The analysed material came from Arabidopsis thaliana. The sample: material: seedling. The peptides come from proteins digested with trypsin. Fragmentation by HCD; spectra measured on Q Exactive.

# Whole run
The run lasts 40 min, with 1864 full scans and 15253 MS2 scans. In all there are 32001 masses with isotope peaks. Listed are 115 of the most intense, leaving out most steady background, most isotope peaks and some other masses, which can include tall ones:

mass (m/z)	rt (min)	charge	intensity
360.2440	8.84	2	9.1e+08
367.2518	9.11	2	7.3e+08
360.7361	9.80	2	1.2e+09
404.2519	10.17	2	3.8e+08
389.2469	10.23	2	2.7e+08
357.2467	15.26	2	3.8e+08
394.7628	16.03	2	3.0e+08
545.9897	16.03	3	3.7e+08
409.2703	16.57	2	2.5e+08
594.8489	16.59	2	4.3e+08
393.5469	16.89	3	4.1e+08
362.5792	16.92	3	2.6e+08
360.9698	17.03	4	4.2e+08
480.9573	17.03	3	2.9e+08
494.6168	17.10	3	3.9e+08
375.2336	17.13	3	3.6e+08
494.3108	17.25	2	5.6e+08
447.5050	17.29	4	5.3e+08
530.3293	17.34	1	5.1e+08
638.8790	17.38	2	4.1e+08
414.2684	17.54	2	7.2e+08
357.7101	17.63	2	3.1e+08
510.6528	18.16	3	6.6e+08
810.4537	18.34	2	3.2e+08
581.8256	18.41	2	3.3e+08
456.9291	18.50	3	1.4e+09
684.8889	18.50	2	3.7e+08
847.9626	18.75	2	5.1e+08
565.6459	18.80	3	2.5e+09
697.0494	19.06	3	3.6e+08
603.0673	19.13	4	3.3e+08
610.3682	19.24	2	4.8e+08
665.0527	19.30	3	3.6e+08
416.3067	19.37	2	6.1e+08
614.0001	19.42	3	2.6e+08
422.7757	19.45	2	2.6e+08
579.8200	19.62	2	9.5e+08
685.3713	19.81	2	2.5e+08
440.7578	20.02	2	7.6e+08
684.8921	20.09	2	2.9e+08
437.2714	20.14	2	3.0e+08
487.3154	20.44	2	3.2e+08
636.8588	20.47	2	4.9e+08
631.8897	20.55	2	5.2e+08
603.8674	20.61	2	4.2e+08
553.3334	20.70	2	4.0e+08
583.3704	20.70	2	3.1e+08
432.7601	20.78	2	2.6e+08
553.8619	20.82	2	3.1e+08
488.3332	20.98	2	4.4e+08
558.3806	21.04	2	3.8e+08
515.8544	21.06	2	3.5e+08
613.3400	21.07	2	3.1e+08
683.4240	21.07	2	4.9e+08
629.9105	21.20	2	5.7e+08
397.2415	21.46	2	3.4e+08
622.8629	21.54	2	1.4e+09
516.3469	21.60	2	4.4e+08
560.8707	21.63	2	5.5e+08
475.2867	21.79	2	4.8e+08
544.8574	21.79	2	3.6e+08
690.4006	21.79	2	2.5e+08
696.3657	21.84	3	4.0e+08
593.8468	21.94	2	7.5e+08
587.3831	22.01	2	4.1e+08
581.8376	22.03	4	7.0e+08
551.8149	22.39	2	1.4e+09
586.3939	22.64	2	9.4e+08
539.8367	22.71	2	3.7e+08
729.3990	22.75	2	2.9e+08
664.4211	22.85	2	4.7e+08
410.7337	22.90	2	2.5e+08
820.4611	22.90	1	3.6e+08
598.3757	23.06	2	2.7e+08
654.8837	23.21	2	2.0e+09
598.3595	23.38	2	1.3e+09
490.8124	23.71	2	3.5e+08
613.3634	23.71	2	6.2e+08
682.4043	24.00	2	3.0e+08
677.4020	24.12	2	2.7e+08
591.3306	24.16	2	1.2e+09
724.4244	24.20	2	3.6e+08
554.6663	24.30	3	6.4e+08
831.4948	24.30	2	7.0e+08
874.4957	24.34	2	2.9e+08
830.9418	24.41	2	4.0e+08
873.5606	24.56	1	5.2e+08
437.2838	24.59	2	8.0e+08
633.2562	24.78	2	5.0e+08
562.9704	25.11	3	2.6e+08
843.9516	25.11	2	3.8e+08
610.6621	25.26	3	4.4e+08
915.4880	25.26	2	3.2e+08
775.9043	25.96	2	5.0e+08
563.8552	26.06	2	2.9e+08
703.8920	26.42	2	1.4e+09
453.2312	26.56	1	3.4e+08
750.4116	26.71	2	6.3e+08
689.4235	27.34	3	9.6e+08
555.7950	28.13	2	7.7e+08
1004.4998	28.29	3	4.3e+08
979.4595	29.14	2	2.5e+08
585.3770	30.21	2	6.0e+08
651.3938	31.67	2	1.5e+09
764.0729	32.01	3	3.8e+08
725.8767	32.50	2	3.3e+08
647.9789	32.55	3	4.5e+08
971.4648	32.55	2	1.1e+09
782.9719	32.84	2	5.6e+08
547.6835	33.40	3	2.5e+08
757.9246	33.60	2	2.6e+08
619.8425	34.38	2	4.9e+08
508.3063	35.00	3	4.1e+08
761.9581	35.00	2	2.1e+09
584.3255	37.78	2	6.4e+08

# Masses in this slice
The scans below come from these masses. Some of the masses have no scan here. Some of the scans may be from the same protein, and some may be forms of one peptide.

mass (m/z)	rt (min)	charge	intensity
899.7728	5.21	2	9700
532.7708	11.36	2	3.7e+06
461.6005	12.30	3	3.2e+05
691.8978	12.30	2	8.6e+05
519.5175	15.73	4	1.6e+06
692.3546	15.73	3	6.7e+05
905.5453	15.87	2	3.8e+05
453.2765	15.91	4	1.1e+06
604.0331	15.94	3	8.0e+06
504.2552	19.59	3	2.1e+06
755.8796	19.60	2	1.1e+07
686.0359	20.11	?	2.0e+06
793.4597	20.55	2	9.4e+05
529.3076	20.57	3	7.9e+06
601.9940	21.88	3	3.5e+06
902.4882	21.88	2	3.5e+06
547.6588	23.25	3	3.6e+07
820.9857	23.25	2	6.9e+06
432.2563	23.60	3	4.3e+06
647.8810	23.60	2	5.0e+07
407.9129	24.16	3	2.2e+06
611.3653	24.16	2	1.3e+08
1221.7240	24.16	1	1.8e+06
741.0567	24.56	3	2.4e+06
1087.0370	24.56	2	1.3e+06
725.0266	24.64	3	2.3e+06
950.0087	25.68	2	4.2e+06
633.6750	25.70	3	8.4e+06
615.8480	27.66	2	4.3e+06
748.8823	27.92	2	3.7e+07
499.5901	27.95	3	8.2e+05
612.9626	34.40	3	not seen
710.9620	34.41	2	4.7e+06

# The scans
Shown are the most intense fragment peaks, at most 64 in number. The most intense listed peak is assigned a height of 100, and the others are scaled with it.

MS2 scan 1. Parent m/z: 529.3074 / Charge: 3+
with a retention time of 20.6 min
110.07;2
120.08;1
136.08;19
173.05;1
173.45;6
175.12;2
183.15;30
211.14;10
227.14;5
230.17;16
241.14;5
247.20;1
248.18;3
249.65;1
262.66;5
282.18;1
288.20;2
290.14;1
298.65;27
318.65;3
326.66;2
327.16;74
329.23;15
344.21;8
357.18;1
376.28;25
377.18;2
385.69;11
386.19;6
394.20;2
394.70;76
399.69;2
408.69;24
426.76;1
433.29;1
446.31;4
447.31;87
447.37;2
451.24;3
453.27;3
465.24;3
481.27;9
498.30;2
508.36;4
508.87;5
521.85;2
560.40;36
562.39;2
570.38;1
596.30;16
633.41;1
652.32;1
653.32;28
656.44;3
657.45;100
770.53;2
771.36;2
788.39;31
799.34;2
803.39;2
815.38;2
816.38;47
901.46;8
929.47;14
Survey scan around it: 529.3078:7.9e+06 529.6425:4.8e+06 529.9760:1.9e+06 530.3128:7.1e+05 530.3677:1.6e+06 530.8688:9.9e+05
Peptide call: (+229.16)-NHDGYLPIAK(+229.16)
Chance of being right: 99%
From: Beta-amylase 3, chloroplastic (BAM3, O23553)
Labelled peaks: 376.28 = y(1) +K(+229.16), 447.31 = y(2) +A, 560.40 = y(3) +I, 657.45 = y(4) +P, 329.23 = y(4)++, 770.53 = y(5) +L, 344.21 = b(1) +(+229.16)-N, 481.27 = b(2) +H, 241.14 = b(2)++, 596.30 = b(3) +D, 298.65 = b(3)++, 653.32 = b(4) +G, 327.16 = b(4)++, 816.38 = b(5) +Y, 408.69 = b(5)++, 929.47 = b(6) +L, 465.24 = b(6)++, 290.14 = b(3)-NH3++, 318.65 = b(4)-NH3++, 399.69 = b(5)-H2O++, 453.27 = a(2), 788.39 = a(5), 173.05 = int. DG, 183.15 = int. LP-CO, 211.14 = int. LP, 282.18 = int. PIA, 110.07 = immonium H, 136.08 = immonium Y, 230.17 = cleaved tag

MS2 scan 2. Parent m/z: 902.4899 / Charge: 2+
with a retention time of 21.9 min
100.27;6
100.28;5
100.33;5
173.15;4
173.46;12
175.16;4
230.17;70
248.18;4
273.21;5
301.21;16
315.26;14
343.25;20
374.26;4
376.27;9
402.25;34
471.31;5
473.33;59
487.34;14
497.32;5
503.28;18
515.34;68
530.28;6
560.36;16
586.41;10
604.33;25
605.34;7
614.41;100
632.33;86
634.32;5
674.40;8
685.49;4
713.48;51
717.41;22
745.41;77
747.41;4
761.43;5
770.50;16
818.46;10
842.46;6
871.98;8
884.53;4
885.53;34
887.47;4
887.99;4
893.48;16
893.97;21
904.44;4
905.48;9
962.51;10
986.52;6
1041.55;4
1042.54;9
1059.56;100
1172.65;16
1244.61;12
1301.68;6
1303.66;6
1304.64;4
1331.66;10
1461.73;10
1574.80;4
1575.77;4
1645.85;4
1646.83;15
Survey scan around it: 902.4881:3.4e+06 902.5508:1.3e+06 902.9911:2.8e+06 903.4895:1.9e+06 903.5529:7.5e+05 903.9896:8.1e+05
Peptide call: (+229.16)-LC(+57.02)ELPGSGSNSPK(+229.16)
Chance of being right: 99%
From: Carboxyl-terminal-processing peptidase 2, chloroplastic (CTPA2, O23614)
Labelled peaks: 376.27 = y(1) +K(+229.16), 473.33 = y(2) +P, 560.36 = y(3) +S, 674.40 = y(4) +N, 761.43 = y(5) +S, 818.46 = y(6) +G, 905.48 = y(7) +S, 962.51 = y(8) +G, 1059.56 = y(9) +P, 530.28 = y(9)++, 1172.65 = y(10) +L, 1301.68 = y(11) +E, 1461.73 = y(12) +C(+57.02), 343.25 = b(1) +(+229.16)-L, 503.28 = b(2) +C(+57.02), 632.33 = b(3) +E, 745.41 = b(4) +L, 842.46 = b(5) +P, 986.52 = b(7) +GS, 1244.61 = b(10) +GSN, 1331.66 = b(11) +S, 887.47 = y(7)-H2O, 1041.55 = y(9)-H2O, 1042.54 = y(9)-NH3, 315.26 = a(1), 604.33 = a(3), 717.41 = a(4), 893.48 = precursor-H2O++, 893.97 = precursor-NH3++, 230.17 = cleaved tag

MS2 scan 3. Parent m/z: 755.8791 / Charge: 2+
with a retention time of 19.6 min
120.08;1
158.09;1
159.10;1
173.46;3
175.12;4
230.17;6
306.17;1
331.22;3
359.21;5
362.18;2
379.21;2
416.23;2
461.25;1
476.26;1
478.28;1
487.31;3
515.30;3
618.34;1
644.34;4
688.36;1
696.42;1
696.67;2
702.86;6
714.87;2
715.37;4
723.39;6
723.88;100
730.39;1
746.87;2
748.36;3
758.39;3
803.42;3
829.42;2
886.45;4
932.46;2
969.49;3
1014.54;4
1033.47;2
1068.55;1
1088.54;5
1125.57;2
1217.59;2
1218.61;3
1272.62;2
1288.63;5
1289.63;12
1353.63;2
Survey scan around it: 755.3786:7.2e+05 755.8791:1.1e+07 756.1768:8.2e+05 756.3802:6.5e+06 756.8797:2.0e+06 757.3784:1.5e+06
Peptide call: (+229.16)-EGVENAGM(+15.99)VGFR
Chance of being right: 99%
From: Dihydroxy-acid dehydratase, chloroplastic (DHAD, Q9LIR4)
Labelled peaks: 175.12 = y(1) +R, 379.21 = y(3) +GF, 478.28 = y(4) +V, 359.21 = b(1) +(+229.16)-E, 416.23 = b(2) +G, 515.30 = b(3) +V, 644.34 = b(4) +E, 758.39 = b(5) +N, 829.42 = b(6) +A, 886.45 = b(7) +G, 1033.47 = b(8) +M(+15.99), 158.09 = y(1)-NH3, 362.18 = y(3)-NH3, 461.25 = y(4)-NH3, 618.34 = y(6)-CH4SO, 803.42 = y(8)-CH4SO, 932.46 = y(9)-CH4SO, 1088.54 = y(11)-CH4SO, 969.49 = b(8)-CH4SO, 1068.55 = b(9)-CH4SO, 1125.57 = b(10)-CH4SO, 331.22 = a(1), 487.31 = a(3), 730.39 = a(5), 723.88 = precursor-CH4SO++, 746.87 = precursor-H2O++, 120.08 = immonium F, 230.17 = cleaved tag

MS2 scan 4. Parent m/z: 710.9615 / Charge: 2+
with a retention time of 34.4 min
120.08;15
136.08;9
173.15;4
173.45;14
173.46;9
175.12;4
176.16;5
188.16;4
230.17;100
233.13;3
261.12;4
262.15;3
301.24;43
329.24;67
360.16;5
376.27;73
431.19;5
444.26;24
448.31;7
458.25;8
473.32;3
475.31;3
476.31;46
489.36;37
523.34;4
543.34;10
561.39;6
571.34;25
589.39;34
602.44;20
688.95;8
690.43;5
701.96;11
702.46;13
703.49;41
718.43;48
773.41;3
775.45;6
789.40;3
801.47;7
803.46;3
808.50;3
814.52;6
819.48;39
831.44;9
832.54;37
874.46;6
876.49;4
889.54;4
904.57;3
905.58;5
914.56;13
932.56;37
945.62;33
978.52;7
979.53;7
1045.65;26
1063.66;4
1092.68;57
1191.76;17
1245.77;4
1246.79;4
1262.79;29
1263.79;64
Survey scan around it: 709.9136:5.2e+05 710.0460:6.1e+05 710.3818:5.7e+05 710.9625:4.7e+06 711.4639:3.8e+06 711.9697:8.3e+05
Peptide call: (+229.16)-VFLETLIK(+229.16)
Chance of being right: 99%
From: DUF1995 domain-containing protein (C24_LOCUS23364, A0A5S9Y7W3)
Labelled peaks: 376.27 = y(1) +K(+229.16), 489.36 = y(2) +I, 602.44 = y(3) +L, 703.49 = y(4) +T, 832.54 = y(5) +E, 945.62 = y(6) +L, 1092.68 = y(7) +F, 329.24 = b(1) +(+229.16)-V, 476.31 = b(2) +F, 589.39 = b(3) +L, 718.43 = b(4) +E, 819.48 = b(5) +T, 932.56 = b(6) +L, 1045.65 = b(7) +I, 814.52 = y(5)-H2O, 801.47 = b(5)-H2O, 914.56 = b(6)-H2O, 301.24 = a(1), 448.31 = a(2), 561.39 = a(3), 690.43 = a(4), 904.57 = a(6), 701.96 = precursor-H2O++, 120.08 = immonium F, 230.17 = cleaved tag, 702.46 = precursor-H2O++ M+1

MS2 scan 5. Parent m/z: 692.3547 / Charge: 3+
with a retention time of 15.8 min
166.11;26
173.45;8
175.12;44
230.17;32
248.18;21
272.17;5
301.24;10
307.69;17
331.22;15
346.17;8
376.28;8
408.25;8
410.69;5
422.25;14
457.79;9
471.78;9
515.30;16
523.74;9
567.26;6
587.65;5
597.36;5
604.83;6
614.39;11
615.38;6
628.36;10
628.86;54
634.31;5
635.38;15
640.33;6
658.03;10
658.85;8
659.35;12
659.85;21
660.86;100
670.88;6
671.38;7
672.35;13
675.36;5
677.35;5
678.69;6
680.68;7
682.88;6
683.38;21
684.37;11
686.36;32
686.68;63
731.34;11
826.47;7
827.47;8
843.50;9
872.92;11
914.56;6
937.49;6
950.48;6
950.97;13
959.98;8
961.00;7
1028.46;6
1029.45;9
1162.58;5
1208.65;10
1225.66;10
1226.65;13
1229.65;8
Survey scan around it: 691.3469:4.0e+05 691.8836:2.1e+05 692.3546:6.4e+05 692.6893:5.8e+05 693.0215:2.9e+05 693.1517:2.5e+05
Peptide call: (+229.16)-RIDTQVSPEEMNDRR
Chance of being right: 99%
From: Dihydroxy-acid dehydratase, chloroplastic (DHAD, Q9LIR4)
Labelled peaks: 175.12 = y(1) +R, 331.22 = y(2) +R, 166.11 = y(2)++, 346.17 = y(5)++ +MND, 410.69 = y(6)++ +E, 523.74 = y(8)++ +PE, 567.26 = y(9)++ +S, 731.34 = y(12)++ +TQV, 614.39 = b(3) +(+229.16)-RID, 307.69 = b(3)++, 843.50 = b(5) +TQ, 422.25 = b(5)++, 471.78 = b(6)++ +V, 515.30 = b(7)++ +S, 628.36 = b(9)++ +PE, 872.92 = b(13)++, 950.97 = b(14)++ +R, 1028.46 = y(8)-H2O, 1029.45 = y(8)-NH3, 597.36 = b(3)-NH3, 826.47 = b(5)-NH3, 686.36 = precursor-H2O+++, 686.68 = precursor-NH3+++, 230.17 = cleaved tag, 827.47 = b(5)-NH3 M+1

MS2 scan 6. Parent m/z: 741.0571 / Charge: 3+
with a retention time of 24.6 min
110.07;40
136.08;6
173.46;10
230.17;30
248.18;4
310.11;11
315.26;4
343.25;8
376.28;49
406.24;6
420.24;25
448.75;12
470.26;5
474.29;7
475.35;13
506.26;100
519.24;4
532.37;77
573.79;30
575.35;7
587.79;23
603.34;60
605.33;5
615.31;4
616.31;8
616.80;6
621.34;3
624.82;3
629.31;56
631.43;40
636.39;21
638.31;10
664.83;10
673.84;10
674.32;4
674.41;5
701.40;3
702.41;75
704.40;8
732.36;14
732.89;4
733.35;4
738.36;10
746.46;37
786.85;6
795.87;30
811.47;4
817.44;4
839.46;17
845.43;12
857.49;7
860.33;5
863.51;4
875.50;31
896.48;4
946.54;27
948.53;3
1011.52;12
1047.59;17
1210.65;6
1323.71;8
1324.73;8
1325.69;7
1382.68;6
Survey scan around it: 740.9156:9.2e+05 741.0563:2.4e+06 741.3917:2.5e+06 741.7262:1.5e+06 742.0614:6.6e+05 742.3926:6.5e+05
Peptide call: (+229.16)-LMEVHGDYTAEDVGVK(+229.16)
Chance of being right: 99%
From: Small ribosomal subunit protein eS1y (RPS3AB, Q42262)
Labelled peaks: 376.28 = y(1) +K(+229.16), 475.35 = y(2) +V, 532.37 = y(3) +G, 631.43 = y(4) +V, 746.46 = y(5) +D, 875.50 = y(6) +E, 946.54 = y(7) +A, 1047.59 = y(8) +T, 1210.65 = y(9) +Y, 1325.69 = y(10) +D, 343.25 = b(1) +(+229.16)-L, 474.29 = b(2) +M, 603.34 = b(3) +E, 702.41 = b(4) +V, 839.46 = b(5) +H, 420.24 = b(5)++, 896.48 = b(6) +G, 448.75 = b(6)++, 1011.52 = b(7) +D, 506.26 = b(7)++, 587.79 = b(8)++ +Y, 638.31 = b(9)++ +T, 673.84 = b(10)++ +A, 738.36 = b(11)++ +E, 795.87 = b(12)++ +D, 857.49 = y(6)-H2O, 629.31 = b(9)-H2O++, 664.83 = b(10)-H2O++, 315.26 = a(1), 674.41 = a(4), 811.47 = a(5), 310.11 = int. HGD, 110.07 = immonium H, 136.08 = immonium Y, 230.17 = cleaved tag

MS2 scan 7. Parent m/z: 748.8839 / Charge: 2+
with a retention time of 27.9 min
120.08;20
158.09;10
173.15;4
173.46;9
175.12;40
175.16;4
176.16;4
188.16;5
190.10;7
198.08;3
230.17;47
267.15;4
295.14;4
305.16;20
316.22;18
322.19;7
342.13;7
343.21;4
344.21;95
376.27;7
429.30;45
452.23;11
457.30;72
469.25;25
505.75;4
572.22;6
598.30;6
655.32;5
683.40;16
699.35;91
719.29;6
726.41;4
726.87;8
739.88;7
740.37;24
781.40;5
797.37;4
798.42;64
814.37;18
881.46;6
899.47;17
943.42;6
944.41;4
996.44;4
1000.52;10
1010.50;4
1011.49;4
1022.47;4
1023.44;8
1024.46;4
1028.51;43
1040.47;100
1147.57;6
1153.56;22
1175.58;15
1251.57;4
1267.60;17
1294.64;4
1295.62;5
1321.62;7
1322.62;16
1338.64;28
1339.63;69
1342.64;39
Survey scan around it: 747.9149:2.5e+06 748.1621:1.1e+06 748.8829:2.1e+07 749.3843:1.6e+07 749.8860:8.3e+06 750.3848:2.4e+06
Peptide call: (+229.16)-NLPEDTEFFR
Chance of being right: 99%
From: Beta-amylase 3, chloroplastic (BAM3, O23553)
Labelled peaks: 175.12 = y(1) +R, 322.19 = y(2) +F, 469.25 = y(3) +F, 598.30 = y(4) +E, 699.35 = y(5) +T, 814.37 = y(6) +D, 1040.47 = y(8) +PE, 1153.56 = y(9) +L, 344.21 = b(1) +(+229.16)-N, 457.30 = b(2) +L, 683.40 = b(4) +PE, 798.42 = b(5) +D, 899.47 = b(6) +T, 1028.51 = b(7) +E, 1175.58 = b(8) +F, 158.09 = y(1)-NH3, 305.16 = y(2)-NH3, 452.23 = y(3)-NH3, 1023.44 = y(8)-NH3, 781.40 = b(5)-NH3, 881.46 = b(6)-H2O, 1010.50 = b(7)-H2O, 1011.49 = b(7)-NH3, 316.22 = a(1), 429.30 = a(2), 1147.57 = a(8), 739.88 = precursor-H2O++, 740.37 = precursor-NH3++, 267.15 = int. FF-CO, 295.14 = int. FF, 342.13 = int. PED, 572.22 = int. PEDTE, 719.29 = int. PEDTEF, 120.08 = immonium F, 230.17 = cleaved tag

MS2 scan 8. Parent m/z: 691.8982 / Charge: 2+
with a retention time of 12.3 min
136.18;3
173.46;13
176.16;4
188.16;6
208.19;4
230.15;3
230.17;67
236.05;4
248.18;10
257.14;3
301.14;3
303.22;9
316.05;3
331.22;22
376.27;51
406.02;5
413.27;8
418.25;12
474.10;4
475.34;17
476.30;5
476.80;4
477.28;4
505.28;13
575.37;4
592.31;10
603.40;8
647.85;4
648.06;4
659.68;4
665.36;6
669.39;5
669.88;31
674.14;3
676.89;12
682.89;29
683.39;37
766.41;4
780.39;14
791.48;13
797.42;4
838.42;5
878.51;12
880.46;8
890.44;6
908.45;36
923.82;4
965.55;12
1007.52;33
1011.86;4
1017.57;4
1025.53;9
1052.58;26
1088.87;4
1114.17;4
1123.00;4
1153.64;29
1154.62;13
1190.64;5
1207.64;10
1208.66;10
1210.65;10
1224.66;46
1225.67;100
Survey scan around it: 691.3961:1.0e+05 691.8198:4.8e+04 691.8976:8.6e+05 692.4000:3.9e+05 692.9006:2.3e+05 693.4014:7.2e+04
Peptide call: (+229.16)-TSSSTSQVK(+229.16)
Chance of being right: 99%
From: Dynamin-related protein 3A (DRP3A, Q8S944)
Labelled peaks: 376.27 = y(1) +K(+229.16), 475.34 = y(2) +V, 603.40 = y(3) +Q, 791.48 = y(5) +TS, 878.51 = y(6) +S, 965.55 = y(7) +S, 1052.58 = y(8) +S, 331.22 = b(1) +(+229.16)-T, 418.25 = b(2) +S, 505.28 = b(3) +S, 592.31 = b(4) +S, 780.39 = b(6) +TS, 908.45 = b(7) +Q, 1007.52 = b(8) +V, 890.44 = b(7)-H2O, 303.22 = a(1), 477.28 = a(3), 682.89 = precursor-H2O++, 230.17 = cleaved tag, 683.39 = precursor-H2O++ M+1

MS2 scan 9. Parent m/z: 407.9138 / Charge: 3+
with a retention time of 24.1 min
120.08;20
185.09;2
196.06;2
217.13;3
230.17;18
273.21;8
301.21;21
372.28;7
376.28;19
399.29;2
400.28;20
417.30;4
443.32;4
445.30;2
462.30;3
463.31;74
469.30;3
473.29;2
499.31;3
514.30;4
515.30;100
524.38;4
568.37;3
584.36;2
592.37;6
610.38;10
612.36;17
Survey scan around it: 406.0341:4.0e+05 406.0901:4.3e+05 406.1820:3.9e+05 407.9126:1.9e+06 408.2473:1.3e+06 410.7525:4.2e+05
Peptide call: (+229.16)-AVDPFSK(+229.16)
Chance of being right: 99%
From: Small ribosomal subunit protein eS1y (RPS3AB, Q42262) (or a close relative)
Labelled peaks: 376.28 = y(1) +K(+229.16), 463.31 = y(2) +S, 610.38 = y(3) +F, 301.21 = b(1) +(+229.16)-A, 400.28 = b(2) +V, 515.30 = b(3) +D, 612.36 = b(4) +P, 445.30 = y(2)-H2O, 592.37 = y(3)-H2O, 273.21 = a(1), 372.28 = a(2), 584.36 = a(4), 120.08 = immonium F, 230.17 = cleaved tag

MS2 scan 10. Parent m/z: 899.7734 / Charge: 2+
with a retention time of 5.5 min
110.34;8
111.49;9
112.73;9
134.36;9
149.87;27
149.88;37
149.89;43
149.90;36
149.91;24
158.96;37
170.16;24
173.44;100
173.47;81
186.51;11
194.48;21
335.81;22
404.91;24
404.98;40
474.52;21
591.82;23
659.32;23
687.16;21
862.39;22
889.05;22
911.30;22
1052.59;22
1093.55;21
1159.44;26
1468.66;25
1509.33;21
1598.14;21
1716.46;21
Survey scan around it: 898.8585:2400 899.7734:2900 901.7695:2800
Peptide call: unidentified

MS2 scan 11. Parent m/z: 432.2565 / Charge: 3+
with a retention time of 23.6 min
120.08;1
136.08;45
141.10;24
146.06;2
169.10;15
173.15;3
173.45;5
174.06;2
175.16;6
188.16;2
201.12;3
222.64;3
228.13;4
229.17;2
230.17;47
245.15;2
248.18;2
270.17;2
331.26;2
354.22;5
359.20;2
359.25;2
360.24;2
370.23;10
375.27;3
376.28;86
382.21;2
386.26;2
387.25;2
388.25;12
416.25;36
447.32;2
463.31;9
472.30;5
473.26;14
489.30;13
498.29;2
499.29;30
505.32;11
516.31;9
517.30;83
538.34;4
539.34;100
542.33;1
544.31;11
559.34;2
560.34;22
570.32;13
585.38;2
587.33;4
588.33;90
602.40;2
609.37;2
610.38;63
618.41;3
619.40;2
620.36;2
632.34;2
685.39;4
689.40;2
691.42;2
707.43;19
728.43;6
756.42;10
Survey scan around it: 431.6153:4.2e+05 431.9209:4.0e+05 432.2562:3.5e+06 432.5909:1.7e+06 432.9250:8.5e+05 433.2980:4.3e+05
Peptide call: (+229.16)-WTAPAYK(+229.16)
Chance of being right: 99%
From: Dihydroxy-acid dehydratase, chloroplastic (DHAD, Q9LIR4)
Labelled peaks: 376.28 = y(1) +K(+229.16), 539.34 = y(2) +Y, 270.17 = y(2)++, 610.38 = y(3) +A, 707.43 = y(4) +P, 354.22 = y(4)++, 416.25 = b(1) +(+229.16)-W, 517.30 = b(2) +T, 588.33 = b(3) +A, 685.39 = b(4) +P, 756.42 = b(5) +A, 359.25 = y(1)-NH3, 499.29 = b(2)-H2O, 570.32 = b(3)-H2O, 388.25 = a(1), 489.30 = a(2), 560.34 = a(3), 728.43 = a(5), 141.10 = int. AP-CO, 169.10 = int. AP, 136.08 = immonium Y, 230.17 = cleaved tag

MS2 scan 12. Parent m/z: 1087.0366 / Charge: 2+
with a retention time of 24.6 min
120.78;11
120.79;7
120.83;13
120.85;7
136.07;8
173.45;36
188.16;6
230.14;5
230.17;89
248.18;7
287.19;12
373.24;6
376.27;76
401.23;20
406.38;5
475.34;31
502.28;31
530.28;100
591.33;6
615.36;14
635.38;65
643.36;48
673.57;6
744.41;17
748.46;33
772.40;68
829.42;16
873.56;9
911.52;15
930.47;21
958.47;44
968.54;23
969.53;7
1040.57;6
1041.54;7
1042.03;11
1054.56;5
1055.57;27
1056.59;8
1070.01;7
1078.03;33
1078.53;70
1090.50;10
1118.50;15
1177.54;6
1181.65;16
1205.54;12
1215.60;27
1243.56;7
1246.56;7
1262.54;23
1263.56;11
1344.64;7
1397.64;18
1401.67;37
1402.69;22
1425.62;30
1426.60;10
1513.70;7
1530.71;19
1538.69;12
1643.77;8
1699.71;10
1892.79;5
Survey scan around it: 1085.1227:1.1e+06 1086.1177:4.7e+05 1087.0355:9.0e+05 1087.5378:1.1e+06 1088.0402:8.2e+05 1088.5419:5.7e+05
Peptide call: (+229.16)-GNEIEGEC(+57.02)SGYLC(+57.02)VK(+229.16)
Chance of being right: 99%
From: Acetyl-coenzyme A synthetase, chloroplastic/glyoxysomal (ACS, B9DGD6)
Labelled peaks: 376.27 = y(1) +K(+229.16), 475.34 = y(2) +V, 635.38 = y(3) +C(+57.02), 748.46 = y(4) +L, 911.52 = y(5) +Y, 968.54 = y(6) +G, 1055.57 = y(7) +S, 1215.60 = y(8) +C(+57.02), 1344.64 = y(9) +E, 1401.67 = y(10) +G, 1530.71 = y(11) +E, 287.19 = b(1) +(+229.16)-G, 401.23 = b(2) +N, 530.28 = b(3) +E, 643.36 = b(4) +I, 772.40 = b(5) +E, 829.42 = b(6) +G, 958.47 = b(7) +E, 1118.50 = b(8) +C(+57.02), 1205.54 = b(9) +S, 1262.54 = b(10) +G, 1425.62 = b(11) +Y, 1538.69 = b(12) +L, 373.24 = a(2), 502.28 = a(3), 615.36 = a(4), 744.41 = a(5), 930.47 = a(7), 1090.50 = a(8), 1177.54 = a(9), 1078.03 = precursor-H2O++, 1078.53 = precursor-NH3++, 136.07 = immonium Y, 230.17 = cleaved tag

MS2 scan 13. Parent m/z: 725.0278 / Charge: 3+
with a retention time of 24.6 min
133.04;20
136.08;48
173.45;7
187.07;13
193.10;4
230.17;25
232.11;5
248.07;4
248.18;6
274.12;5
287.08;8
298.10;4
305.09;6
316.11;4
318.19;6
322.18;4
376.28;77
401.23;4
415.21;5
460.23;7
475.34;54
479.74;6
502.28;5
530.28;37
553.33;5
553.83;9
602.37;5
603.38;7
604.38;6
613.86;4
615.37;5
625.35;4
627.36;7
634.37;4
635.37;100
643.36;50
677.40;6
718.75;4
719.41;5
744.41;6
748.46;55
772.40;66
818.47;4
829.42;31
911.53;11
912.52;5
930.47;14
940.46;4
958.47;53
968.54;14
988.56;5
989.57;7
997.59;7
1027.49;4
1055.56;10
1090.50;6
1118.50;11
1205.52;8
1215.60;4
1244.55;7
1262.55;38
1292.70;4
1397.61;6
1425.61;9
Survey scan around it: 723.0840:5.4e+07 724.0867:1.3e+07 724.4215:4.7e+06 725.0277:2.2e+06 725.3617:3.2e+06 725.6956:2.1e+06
Same neutral mass as scan 12, in a different charge state and at about the same time. Recurring here: that scan's b(11), y(1), y(2), y(3), y(4), y(5), y(6) and y(8).
Peptide call: (+229.16)-GNEIEGEC(+57.02)SGYLC(+57.02)VK(+229.16)
Chance of being right: 99%
From: Acetyl-coenzyme A synthetase, chloroplastic/glyoxysomal (ACS, B9DGD6)
Labelled peaks: 376.28 = y(1) +K(+229.16), 475.34 = y(2) +V, 635.37 = y(3) +C(+57.02), 318.19 = y(3)++, 748.46 = y(4) +L, 911.53 = y(5) +Y, 968.54 = y(6) +G, 1215.60 = y(8) +C(+57.02)S, 401.23 = b(2) +(+229.16)-GN, 530.28 = b(3) +E, 643.36 = b(4) +I, 772.40 = b(5) +E, 829.42 = b(6) +G, 958.47 = b(7) +E, 1118.50 = b(8) +C(+57.02), 1262.55 = b(10) +SG, 1425.61 = b(11) +Y, 625.35 = b(4)-H2O, 940.46 = b(7)-H2O, 502.28 = a(3), 615.37 = a(4), 930.47 = a(7), 1090.50 = a(8), 187.07 = int. EG, 248.07 = int. C(+57.02)S, 274.12 = int. LC(+57.02), 287.08 = int. C(+57.02)SG-H2O, 298.10 = int. EGE-H2O, 305.09 = int. C(+57.02)SG, 316.11 = int. EGE, 133.04 = immonium C(cam), 136.08 = immonium Y, 230.17 = cleaved tag

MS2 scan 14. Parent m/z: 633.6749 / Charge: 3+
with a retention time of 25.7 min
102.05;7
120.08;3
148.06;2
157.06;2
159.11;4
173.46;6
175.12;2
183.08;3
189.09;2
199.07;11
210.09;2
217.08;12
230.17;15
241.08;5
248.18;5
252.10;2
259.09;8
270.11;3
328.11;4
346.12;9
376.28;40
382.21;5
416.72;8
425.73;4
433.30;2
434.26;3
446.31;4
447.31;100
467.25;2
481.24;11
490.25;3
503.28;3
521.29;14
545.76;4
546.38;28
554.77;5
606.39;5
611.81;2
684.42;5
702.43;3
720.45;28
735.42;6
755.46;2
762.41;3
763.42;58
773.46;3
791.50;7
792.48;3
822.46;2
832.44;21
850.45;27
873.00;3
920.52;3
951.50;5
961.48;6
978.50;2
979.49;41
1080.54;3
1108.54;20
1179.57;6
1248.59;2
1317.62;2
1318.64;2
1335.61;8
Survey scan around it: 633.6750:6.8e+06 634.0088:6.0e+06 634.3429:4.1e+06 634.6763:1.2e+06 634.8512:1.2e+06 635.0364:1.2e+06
Peptide call: (+229.16)-FGSLESEEASSVAK(+229.16)
Chance of being right: 99%
From: WPP domain-containing protein 1 (WPP1, Q9FMH6)
Labelled peaks: 376.28 = y(1) +K(+229.16), 447.31 = y(2) +A, 546.38 = y(3) +V, 720.45 = y(5) +SS, 920.52 = y(7) +EA, 434.26 = b(2) +(+229.16)-FG, 521.29 = b(3) +S, 763.42 = b(5) +LE, 850.45 = b(6) +S, 979.49 = b(7) +E, 1108.54 = b(8) +E, 1179.57 = b(9) +A, 702.43 = y(5)-H2O, 503.28 = b(3)-H2O, 832.44 = b(6)-H2O, 961.48 = b(7)-H2O, 1248.59 = b(10)-H2O, 1335.61 = b(11)-H2O, 735.42 = a(5), 822.46 = a(6), 951.50 = a(7), 1080.54 = a(8), 189.09 = int. ES-CO, 199.07 = int. ES-H2O, 217.08 = int. ES, 241.08 = int. EE-H2O, 259.09 = int. EE, 328.11 = int. ESE-H2O, 346.12 = int. ESE, 102.05 = immonium E, 120.08 = immonium F, 230.17 = cleaved tag

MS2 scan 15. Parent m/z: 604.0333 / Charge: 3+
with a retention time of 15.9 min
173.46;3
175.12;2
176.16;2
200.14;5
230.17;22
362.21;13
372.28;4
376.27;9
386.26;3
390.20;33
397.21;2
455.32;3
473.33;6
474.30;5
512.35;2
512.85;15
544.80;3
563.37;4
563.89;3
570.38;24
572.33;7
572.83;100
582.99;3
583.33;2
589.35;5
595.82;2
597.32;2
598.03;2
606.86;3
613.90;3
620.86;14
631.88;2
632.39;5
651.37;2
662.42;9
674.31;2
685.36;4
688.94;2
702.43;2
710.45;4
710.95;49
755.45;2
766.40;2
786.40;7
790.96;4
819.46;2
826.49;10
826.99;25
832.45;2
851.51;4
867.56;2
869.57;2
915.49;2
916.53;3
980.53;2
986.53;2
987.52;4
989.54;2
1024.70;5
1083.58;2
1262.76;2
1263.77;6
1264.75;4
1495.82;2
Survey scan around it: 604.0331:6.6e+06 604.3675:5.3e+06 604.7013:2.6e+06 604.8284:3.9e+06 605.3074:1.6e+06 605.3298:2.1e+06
Peptide call: (+229.16)-C(+57.02)PPTTPK(+229.16)PPK(+229.16)
Chance of being right: 99%
From: At2g45180 (At2g45180, Q42044)
Labelled peaks: 376.27 = y(1) +K(+229.16), 473.33 = y(2) +P, 570.38 = y(3) +P, 1024.70 = y(5) +PK(+229.16), 512.85 = y(5)++, 563.37 = y(6)++ +T, 613.90 = y(7)++ +T, 662.42 = y(8)++ +P, 710.95 = y(9)++ +P, 474.30 = y(9)+++, 390.20 = b(1) +(+229.16)-C(+57.02), 685.36 = b(4) +PPT, 786.40 = b(5) +T, 620.86 = b(7)++ +PK(+229.16), 455.32 = y(2)-H2O, 362.21 = a(1), 598.03 = precursor-H2O+++, 397.21 = int. PPTT, 851.51 = int. PPTTPK(+229.16), 230.17 = cleaved tag

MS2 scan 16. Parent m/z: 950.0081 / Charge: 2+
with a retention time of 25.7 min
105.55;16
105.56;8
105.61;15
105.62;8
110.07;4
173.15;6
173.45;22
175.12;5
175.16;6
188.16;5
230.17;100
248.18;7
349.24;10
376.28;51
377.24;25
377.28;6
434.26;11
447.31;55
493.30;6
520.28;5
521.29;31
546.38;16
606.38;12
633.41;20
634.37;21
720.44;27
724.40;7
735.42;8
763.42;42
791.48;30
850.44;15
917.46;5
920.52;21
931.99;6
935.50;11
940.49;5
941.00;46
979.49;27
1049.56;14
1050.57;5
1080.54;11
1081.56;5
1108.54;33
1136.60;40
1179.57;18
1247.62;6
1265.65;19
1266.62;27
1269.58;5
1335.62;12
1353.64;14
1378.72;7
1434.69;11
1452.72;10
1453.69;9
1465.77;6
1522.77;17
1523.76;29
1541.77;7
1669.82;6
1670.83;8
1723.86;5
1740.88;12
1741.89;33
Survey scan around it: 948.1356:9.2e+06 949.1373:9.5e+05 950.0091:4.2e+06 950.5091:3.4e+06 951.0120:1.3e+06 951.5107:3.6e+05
The same neutral mass as scan 14, in a different charge state and at about the same time. Shared peaks include scan 14's b(7), b(8), b(9), y(1), y(2), y(3), y(5) and y(7).
Peptide call: (+229.16)-FGSLESEEASSVAK(+229.16)
Chance of being right: 99%
From: WPP domain-containing protein 1 (WPP1, Q9FMH6)
Labelled peaks: 376.28 = y(1) +K(+229.16), 447.31 = y(2) +A, 546.38 = y(3) +V, 633.41 = y(4) +S, 720.44 = y(5) +S, 791.48 = y(6) +A, 920.52 = y(7) +E, 1049.56 = y(8) +E, 1136.60 = y(9) +S, 1265.65 = y(10) +E, 1378.72 = y(11) +L, 1465.77 = y(12) +S, 1522.77 = y(13) +G, 377.24 = b(1) +(+229.16)-F, 434.26 = b(2) +G, 521.29 = b(3) +S, 634.37 = b(4) +L, 763.42 = b(5) +E, 850.44 = b(6) +S, 979.49 = b(7) +E, 1108.54 = b(8) +E, 1179.57 = b(9) +A, 1266.62 = b(10) +S, 1353.64 = b(11) +S, 1452.72 = b(12) +V, 1523.76 = b(13) +A, 1247.62 = y(10)-H2O, 1335.62 = b(11)-H2O, 1434.69 = b(12)-H2O, 349.24 = a(1), 493.30 = a(3), 606.38 = a(4), 735.42 = a(5), 1080.54 = a(8), 941.00 = precursor-H2O++, 230.17 = cleaved tag

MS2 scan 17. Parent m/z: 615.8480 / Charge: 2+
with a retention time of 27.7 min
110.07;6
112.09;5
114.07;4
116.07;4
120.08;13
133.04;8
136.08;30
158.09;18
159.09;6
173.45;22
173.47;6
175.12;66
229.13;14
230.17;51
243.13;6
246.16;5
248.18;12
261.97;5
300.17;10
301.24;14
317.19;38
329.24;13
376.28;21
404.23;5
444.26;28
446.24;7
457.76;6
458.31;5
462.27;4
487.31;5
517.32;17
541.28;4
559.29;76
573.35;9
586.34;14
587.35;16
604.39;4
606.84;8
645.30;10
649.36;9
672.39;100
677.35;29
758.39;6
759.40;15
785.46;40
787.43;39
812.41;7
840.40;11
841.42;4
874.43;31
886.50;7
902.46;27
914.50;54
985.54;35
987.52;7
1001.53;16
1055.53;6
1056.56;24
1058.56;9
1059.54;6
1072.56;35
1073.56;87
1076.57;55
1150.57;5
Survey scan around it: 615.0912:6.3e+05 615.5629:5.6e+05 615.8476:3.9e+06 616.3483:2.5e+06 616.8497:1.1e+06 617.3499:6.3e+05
Peptide call: (+229.16)-VDDLLEAAR
Chance of being right: 99%
From: Uncharacterized protein At5g12320 (At5g12320, Q94CL0)
Labelled peaks: 175.12 = y(1) +R, 246.16 = y(2) +A, 317.19 = y(3) +A, 446.24 = y(4) +E, 787.43 = y(7) +DLL, 902.46 = y(8) +D, 329.24 = b(1) +(+229.16)-V, 444.26 = b(2) +D, 559.29 = b(3) +D, 785.46 = b(5) +LL, 914.50 = b(6) +E, 985.54 = b(7) +A, 158.09 = y(1)-NH3, 229.13 = y(2)-NH3, 300.17 = y(3)-NH3, 541.28 = b(3)-H2O, 301.24 = a(1), 606.84 = precursor-H2O++, 243.13 = int. LE, 112.09 = immonium R-NH3, 230.17 = cleaved tag

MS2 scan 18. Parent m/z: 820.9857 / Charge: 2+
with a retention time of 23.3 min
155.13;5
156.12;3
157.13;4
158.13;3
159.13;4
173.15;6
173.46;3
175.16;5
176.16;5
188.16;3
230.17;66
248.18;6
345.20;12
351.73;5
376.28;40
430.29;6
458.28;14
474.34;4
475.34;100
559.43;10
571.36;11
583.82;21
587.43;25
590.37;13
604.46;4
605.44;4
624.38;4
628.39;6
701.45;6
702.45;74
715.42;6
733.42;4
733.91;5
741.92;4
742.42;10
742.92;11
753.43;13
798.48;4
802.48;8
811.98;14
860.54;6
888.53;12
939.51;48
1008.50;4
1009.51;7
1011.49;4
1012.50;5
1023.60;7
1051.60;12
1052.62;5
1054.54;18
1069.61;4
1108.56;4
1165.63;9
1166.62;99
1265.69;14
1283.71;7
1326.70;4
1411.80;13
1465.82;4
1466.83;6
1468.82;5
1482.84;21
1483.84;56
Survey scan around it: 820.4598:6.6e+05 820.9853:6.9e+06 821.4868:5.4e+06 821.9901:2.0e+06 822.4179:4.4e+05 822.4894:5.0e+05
Peptide call: (+229.16)-K(+229.16)DWYDVK(+229.16)
Chance of being right: 99%
From: Small ribosomal subunit protein eS1y (RPS3AB, Q42262) (or a close relative)
Labelled peaks: 376.28 = y(1) +K(+229.16), 475.34 = y(2) +V, 590.37 = y(3) +D, 753.43 = y(4) +Y, 939.51 = y(5) +W, 1054.54 = y(6) +D, 587.43 = b(1) +(+229.16)-K(+229.16), 702.45 = b(2) +D, 888.53 = b(3) +W, 1051.60 = b(4) +Y, 1166.62 = b(5) +D, 583.82 = b(5)++, 1265.69 = b(6) +V, 559.43 = a(1), 860.54 = a(3), 1023.60 = a(4), 811.98 = precursor-H2O++, 230.17 = cleaved tag

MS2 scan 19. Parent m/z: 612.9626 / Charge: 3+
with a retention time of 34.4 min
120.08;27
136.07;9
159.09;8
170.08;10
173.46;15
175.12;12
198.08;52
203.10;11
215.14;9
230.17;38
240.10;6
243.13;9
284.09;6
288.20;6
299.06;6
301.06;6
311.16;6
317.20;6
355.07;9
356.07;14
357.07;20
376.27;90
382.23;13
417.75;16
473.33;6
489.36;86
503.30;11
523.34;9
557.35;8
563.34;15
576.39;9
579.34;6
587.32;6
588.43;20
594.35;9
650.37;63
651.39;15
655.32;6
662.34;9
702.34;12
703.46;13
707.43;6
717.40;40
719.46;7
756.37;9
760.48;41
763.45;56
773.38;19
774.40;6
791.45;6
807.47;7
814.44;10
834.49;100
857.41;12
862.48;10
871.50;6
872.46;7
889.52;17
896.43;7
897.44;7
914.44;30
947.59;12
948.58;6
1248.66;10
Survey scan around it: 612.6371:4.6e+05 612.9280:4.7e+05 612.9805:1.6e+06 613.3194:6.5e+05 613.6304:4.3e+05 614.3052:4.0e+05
Peptide call: no reliable match

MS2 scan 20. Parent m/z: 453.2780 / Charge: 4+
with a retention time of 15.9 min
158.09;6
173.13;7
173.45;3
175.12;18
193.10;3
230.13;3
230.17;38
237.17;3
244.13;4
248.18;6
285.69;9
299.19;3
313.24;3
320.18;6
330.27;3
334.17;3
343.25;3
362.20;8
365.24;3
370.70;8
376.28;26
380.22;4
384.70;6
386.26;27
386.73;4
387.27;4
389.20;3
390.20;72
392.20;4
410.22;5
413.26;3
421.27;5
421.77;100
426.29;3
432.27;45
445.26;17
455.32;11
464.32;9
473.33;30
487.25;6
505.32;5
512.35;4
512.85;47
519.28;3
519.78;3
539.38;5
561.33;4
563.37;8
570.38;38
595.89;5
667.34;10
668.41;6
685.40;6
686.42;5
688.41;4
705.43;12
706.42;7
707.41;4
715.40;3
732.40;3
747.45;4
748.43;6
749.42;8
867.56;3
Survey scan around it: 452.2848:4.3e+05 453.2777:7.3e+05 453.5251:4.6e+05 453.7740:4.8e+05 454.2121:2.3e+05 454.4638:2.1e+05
The same neutral mass as scan 15, at another charge and at about the same time. Shared peaks include scan 15's b(1), y(1), y(2), y(3), y(5)++ and y(6)++.
Peptide call: (+229.16)-C(+57.02)PPTTPK(+229.16)PPK(+229.16)
Chance of being right: 99%
From: At2g45180 (At2g45180, Q42044)
Labelled peaks: 376.28 = y(1) +K(+229.16), 473.33 = y(2) +P, 237.17 = y(2)++, 570.38 = y(3) +P, 285.69 = y(3)++, 464.32 = y(4)++ +K(+229.16), 512.85 = y(5)++ +P, 563.37 = y(6)++ +T, 390.20 = b(1) +(+229.16)-C(+57.02), 487.25 = b(2) +P, 455.32 = y(2)-H2O, 667.34 = b(4)-H2O, 362.20 = a(1), 230.17 = cleaved tag

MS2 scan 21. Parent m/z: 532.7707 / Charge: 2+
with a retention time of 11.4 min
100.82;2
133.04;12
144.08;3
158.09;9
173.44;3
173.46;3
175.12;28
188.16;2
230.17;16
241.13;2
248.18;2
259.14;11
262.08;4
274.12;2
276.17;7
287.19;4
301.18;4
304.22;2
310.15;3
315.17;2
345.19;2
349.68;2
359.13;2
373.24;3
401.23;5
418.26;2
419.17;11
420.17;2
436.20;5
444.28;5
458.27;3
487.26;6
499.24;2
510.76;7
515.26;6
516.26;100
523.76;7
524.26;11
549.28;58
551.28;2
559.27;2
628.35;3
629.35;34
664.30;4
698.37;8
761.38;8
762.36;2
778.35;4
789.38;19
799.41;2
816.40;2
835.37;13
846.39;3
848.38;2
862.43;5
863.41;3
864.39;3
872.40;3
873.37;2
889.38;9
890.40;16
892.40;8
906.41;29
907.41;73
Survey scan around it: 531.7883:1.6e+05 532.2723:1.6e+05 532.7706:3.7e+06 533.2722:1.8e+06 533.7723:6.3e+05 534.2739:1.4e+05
Peptide call: (+229.16)-GNDIC(+57.02)TR
Chance of being right: 99%
From: Dynamin-related protein 3A (DRP3A, Q8S944) (or a close relative)
Labelled peaks: 175.12 = y(1) +R, 276.17 = y(2) +T, 436.20 = y(3) +C(+57.02), 549.28 = y(4) +I, 664.30 = y(5) +D, 778.35 = y(6) +N, 287.19 = b(1) +(+229.16)-G, 401.23 = b(2) +N, 516.26 = b(3) +D, 629.35 = b(4) +I, 789.38 = b(5) +C(+57.02), 158.09 = y(1)-NH3, 259.14 = y(2)-NH3, 419.17 = y(3)-NH3, 499.24 = b(3)-NH3, 373.24 = a(2), 761.38 = a(5), 523.76 = precursor-H2O++, 524.26 = precursor-NH3++, 262.08 = int. C(+57.02)T, 274.12 = int. IC(+57.02), 133.04 = immonium C(cam), 230.17 = cleaved tag

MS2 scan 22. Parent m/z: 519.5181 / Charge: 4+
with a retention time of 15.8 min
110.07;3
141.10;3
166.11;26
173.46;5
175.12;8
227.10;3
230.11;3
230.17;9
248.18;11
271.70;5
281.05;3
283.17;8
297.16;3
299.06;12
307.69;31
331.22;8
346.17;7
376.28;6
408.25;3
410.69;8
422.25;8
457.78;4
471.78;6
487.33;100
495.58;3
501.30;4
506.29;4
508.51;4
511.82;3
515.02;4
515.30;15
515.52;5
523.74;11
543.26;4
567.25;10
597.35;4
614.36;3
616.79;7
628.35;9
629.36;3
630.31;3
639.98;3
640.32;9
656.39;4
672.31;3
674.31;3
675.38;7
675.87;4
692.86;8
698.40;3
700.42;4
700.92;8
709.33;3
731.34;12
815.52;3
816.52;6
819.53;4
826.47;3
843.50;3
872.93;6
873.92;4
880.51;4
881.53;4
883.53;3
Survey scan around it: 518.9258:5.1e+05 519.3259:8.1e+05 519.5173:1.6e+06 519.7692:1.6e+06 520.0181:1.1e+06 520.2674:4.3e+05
Same neutral mass as scan 5, in a different charge state and at about the same time. Shared peaks include that scan's y(1), y(2), y(2)++, y(5)++, y(6)++, y(8)++, y(9)++ and y(12)++.
Peptide call: (+229.16)-RIDTQVSPEEMNDRR
Chance of being right: 99%
From: Dihydroxy-acid dehydratase, chloroplastic (DHAD, Q9LIR4)
Labelled peaks: 175.12 = y(1) +R, 331.22 = y(2) +R, 166.11 = y(2)++, 346.17 = y(5)++ +MND, 410.69 = y(6)++ +E, 523.74 = y(8)++ +PE, 567.25 = y(9)++ +S, 616.79 = y(10)++ +V, 731.34 = y(12)++ +TQ, 307.69 = b(3)++ +(+229.16)-RID, 843.50 = b(5) +TQ, 422.25 = b(5)++, 471.78 = b(6)++ +V, 515.30 = b(7)++ +S, 628.35 = b(9)++ +PE, 692.86 = b(10)++ +E, 872.93 = b(13)++ +MND, 543.26 = y(4)-NH3, 672.31 = y(11)-NH3++, 597.35 = b(3)-NH3, 698.40 = b(4)-NH3, 826.47 = b(5)-NH3, 506.29 = b(7)-H2O++, 515.02 = precursor-H2O++++, 227.10 = int. PE, 230.11 = int. TQ, 230.17 = cleaved tag

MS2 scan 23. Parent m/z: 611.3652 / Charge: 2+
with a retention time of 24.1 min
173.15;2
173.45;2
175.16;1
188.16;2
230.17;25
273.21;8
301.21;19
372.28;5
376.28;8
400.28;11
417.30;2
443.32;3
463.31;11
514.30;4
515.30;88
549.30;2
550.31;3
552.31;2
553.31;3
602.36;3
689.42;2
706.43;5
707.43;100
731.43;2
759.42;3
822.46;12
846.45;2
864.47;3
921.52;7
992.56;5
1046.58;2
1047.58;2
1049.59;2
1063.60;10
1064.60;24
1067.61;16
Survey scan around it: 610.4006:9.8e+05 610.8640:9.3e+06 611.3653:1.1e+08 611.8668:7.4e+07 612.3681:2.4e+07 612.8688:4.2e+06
The same neutral mass as scan 9, at another charge and at about the same time. Recurring here: that scan's b(1), b(2), b(3), y(1) and y(2).
Peptide call: (+229.16)-AVDPFSK(+229.16)
Chance of being right: 95%
From: Small ribosomal subunit protein eS1y (RPS3AB, Q42262) (or a close relative)
Labelled peaks: 376.28 = y(1) +K(+229.16), 463.31 = y(2) +S, 707.43 = y(4) +PF, 822.46 = y(5) +D, 921.52 = y(6) +V, 301.21 = b(1) +(+229.16)-A, 400.28 = b(2) +V, 515.30 = b(3) +D, 759.42 = b(5) +PF, 846.45 = b(6) +S, 689.42 = y(4)-H2O, 273.21 = a(1), 372.28 = a(2), 731.43 = a(5), 602.36 = precursor-H2O++, 230.17 = cleaved tag

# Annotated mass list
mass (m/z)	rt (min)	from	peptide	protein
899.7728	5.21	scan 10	unknown	-
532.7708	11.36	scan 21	(+229.16)-GNDIC(+57.02)TR	DRP3A (or a close relative)
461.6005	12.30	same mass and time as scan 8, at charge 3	(+229.16)-TSSSTSQVK(+229.16)	DRP3A
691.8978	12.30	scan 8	(+229.16)-TSSSTSQVK(+229.16)	DRP3A
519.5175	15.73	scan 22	(+229.16)-RIDTQVSPEEMNDRR	DHAD
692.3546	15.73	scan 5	(+229.16)-RIDTQVSPEEMNDRR	DHAD
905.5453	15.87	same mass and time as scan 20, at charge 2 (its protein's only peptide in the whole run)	(+229.16)-C(+57.02)PPTTPK(+229.16)PPK(+229.16)	At2g45180 (Q42044) (rests on one peptide)
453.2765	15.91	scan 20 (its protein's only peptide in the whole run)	(+229.16)-C(+57.02)PPTTPK(+229.16)PPK(+229.16)	At2g45180 (Q42044) (rests on one peptide)
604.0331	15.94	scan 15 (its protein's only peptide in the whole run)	(+229.16)-C(+57.02)PPTTPK(+229.16)PPK(+229.16)	At2g45180 (Q42044) (rests on one peptide)
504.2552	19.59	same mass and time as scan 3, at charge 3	(+229.16)-EGVENAGM(+15.99)VGFR	DHAD
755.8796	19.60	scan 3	(+229.16)-EGVENAGM(+15.99)VGFR	DHAD
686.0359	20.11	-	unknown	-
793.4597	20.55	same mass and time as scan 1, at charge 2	(+229.16)-NHDGYLPIAK(+229.16)	BAM3
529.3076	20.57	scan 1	(+229.16)-NHDGYLPIAK(+229.16)	BAM3
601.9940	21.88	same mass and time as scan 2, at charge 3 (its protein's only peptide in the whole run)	(+229.16)-LC(+57.02)ELPGSGSNSPK(+229.16)	CTPA2 (rests on one peptide)
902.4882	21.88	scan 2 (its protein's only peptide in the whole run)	(+229.16)-LC(+57.02)ELPGSGSNSPK(+229.16)	CTPA2 (rests on one peptide)
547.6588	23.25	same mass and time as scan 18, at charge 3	(+229.16)-K(+229.16)DWYDVK(+229.16)	RPS3AB (or a close relative)
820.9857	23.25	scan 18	(+229.16)-K(+229.16)DWYDVK(+229.16)	RPS3AB (or a close relative)
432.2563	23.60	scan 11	(+229.16)-WTAPAYK(+229.16)	DHAD
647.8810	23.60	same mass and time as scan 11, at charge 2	(+229.16)-WTAPAYK(+229.16)	DHAD
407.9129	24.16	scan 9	(+229.16)-AVDPFSK(+229.16)	RPS3AB (or a close relative)
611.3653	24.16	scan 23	(+229.16)-AVDPFSK(+229.16)	RPS3AB (or a close relative)
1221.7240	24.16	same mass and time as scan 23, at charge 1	(+229.16)-AVDPFSK(+229.16)	RPS3AB (or a close relative)
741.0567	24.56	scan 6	(+229.16)-LMEVHGDYTAEDVGVK(+229.16)	RPS3AB
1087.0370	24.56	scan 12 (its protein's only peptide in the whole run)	(+229.16)-GNEIEGEC(+57.02)SGYLC(+57.02)VK(+229.16)	ACS (rests on one peptide)
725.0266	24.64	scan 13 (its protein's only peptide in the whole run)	(+229.16)-GNEIEGEC(+57.02)SGYLC(+57.02)VK(+229.16)	ACS (rests on one peptide)
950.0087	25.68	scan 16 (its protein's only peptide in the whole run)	(+229.16)-FGSLESEEASSVAK(+229.16)	WPP1 (rests on one peptide)
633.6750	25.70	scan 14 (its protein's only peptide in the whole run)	(+229.16)-FGSLESEEASSVAK(+229.16)	WPP1 (rests on one peptide)
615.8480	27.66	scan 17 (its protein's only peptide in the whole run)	(+229.16)-VDDLLEAAR	Uncharacterized protein At5g12320 (Q94CL0) (rests on one peptide)
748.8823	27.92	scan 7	(+229.16)-NLPEDTEFFR	BAM3
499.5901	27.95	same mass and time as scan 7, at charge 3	(+229.16)-NLPEDTEFFR	BAM3
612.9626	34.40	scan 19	unknown	-
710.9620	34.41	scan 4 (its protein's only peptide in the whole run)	(+229.16)-VFLETLIK(+229.16)	DUF1995 domain-containing protein (A0A5S9Y7W3) (rests on one peptide)

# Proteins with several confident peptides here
- Scans 1 and 7: 2 peptides of Beta-amylase 3, chloroplastic (BAM3, O23553). These scans cover residues 316-325 and 397-406 of its 548 residues.
- Scans 3, 5, 11 and 22: 3 peptides of Dihydroxy-acid dehydratase, chloroplastic (DHAD, Q9LIR4). These scans cover residues 113-124, 561-575 and 578-584 of its 608 residues.
- Scans 6, 9, 18 and 23: 3 peptides of Small ribosomal subunit protein eS1y (RPS3AB, Q42262). These scans cover residues 20-33 and 228-243 of its 262 residues. 2 of the peptides could also come from a close relative.
- Scans 8 and 21: 2 peptides of Dynamin-related protein 3A (DRP3A, Q8S944). These scans cover residues 88-94 and 564-572 of its 808 residues. 1 of the peptides could also come from a close relative.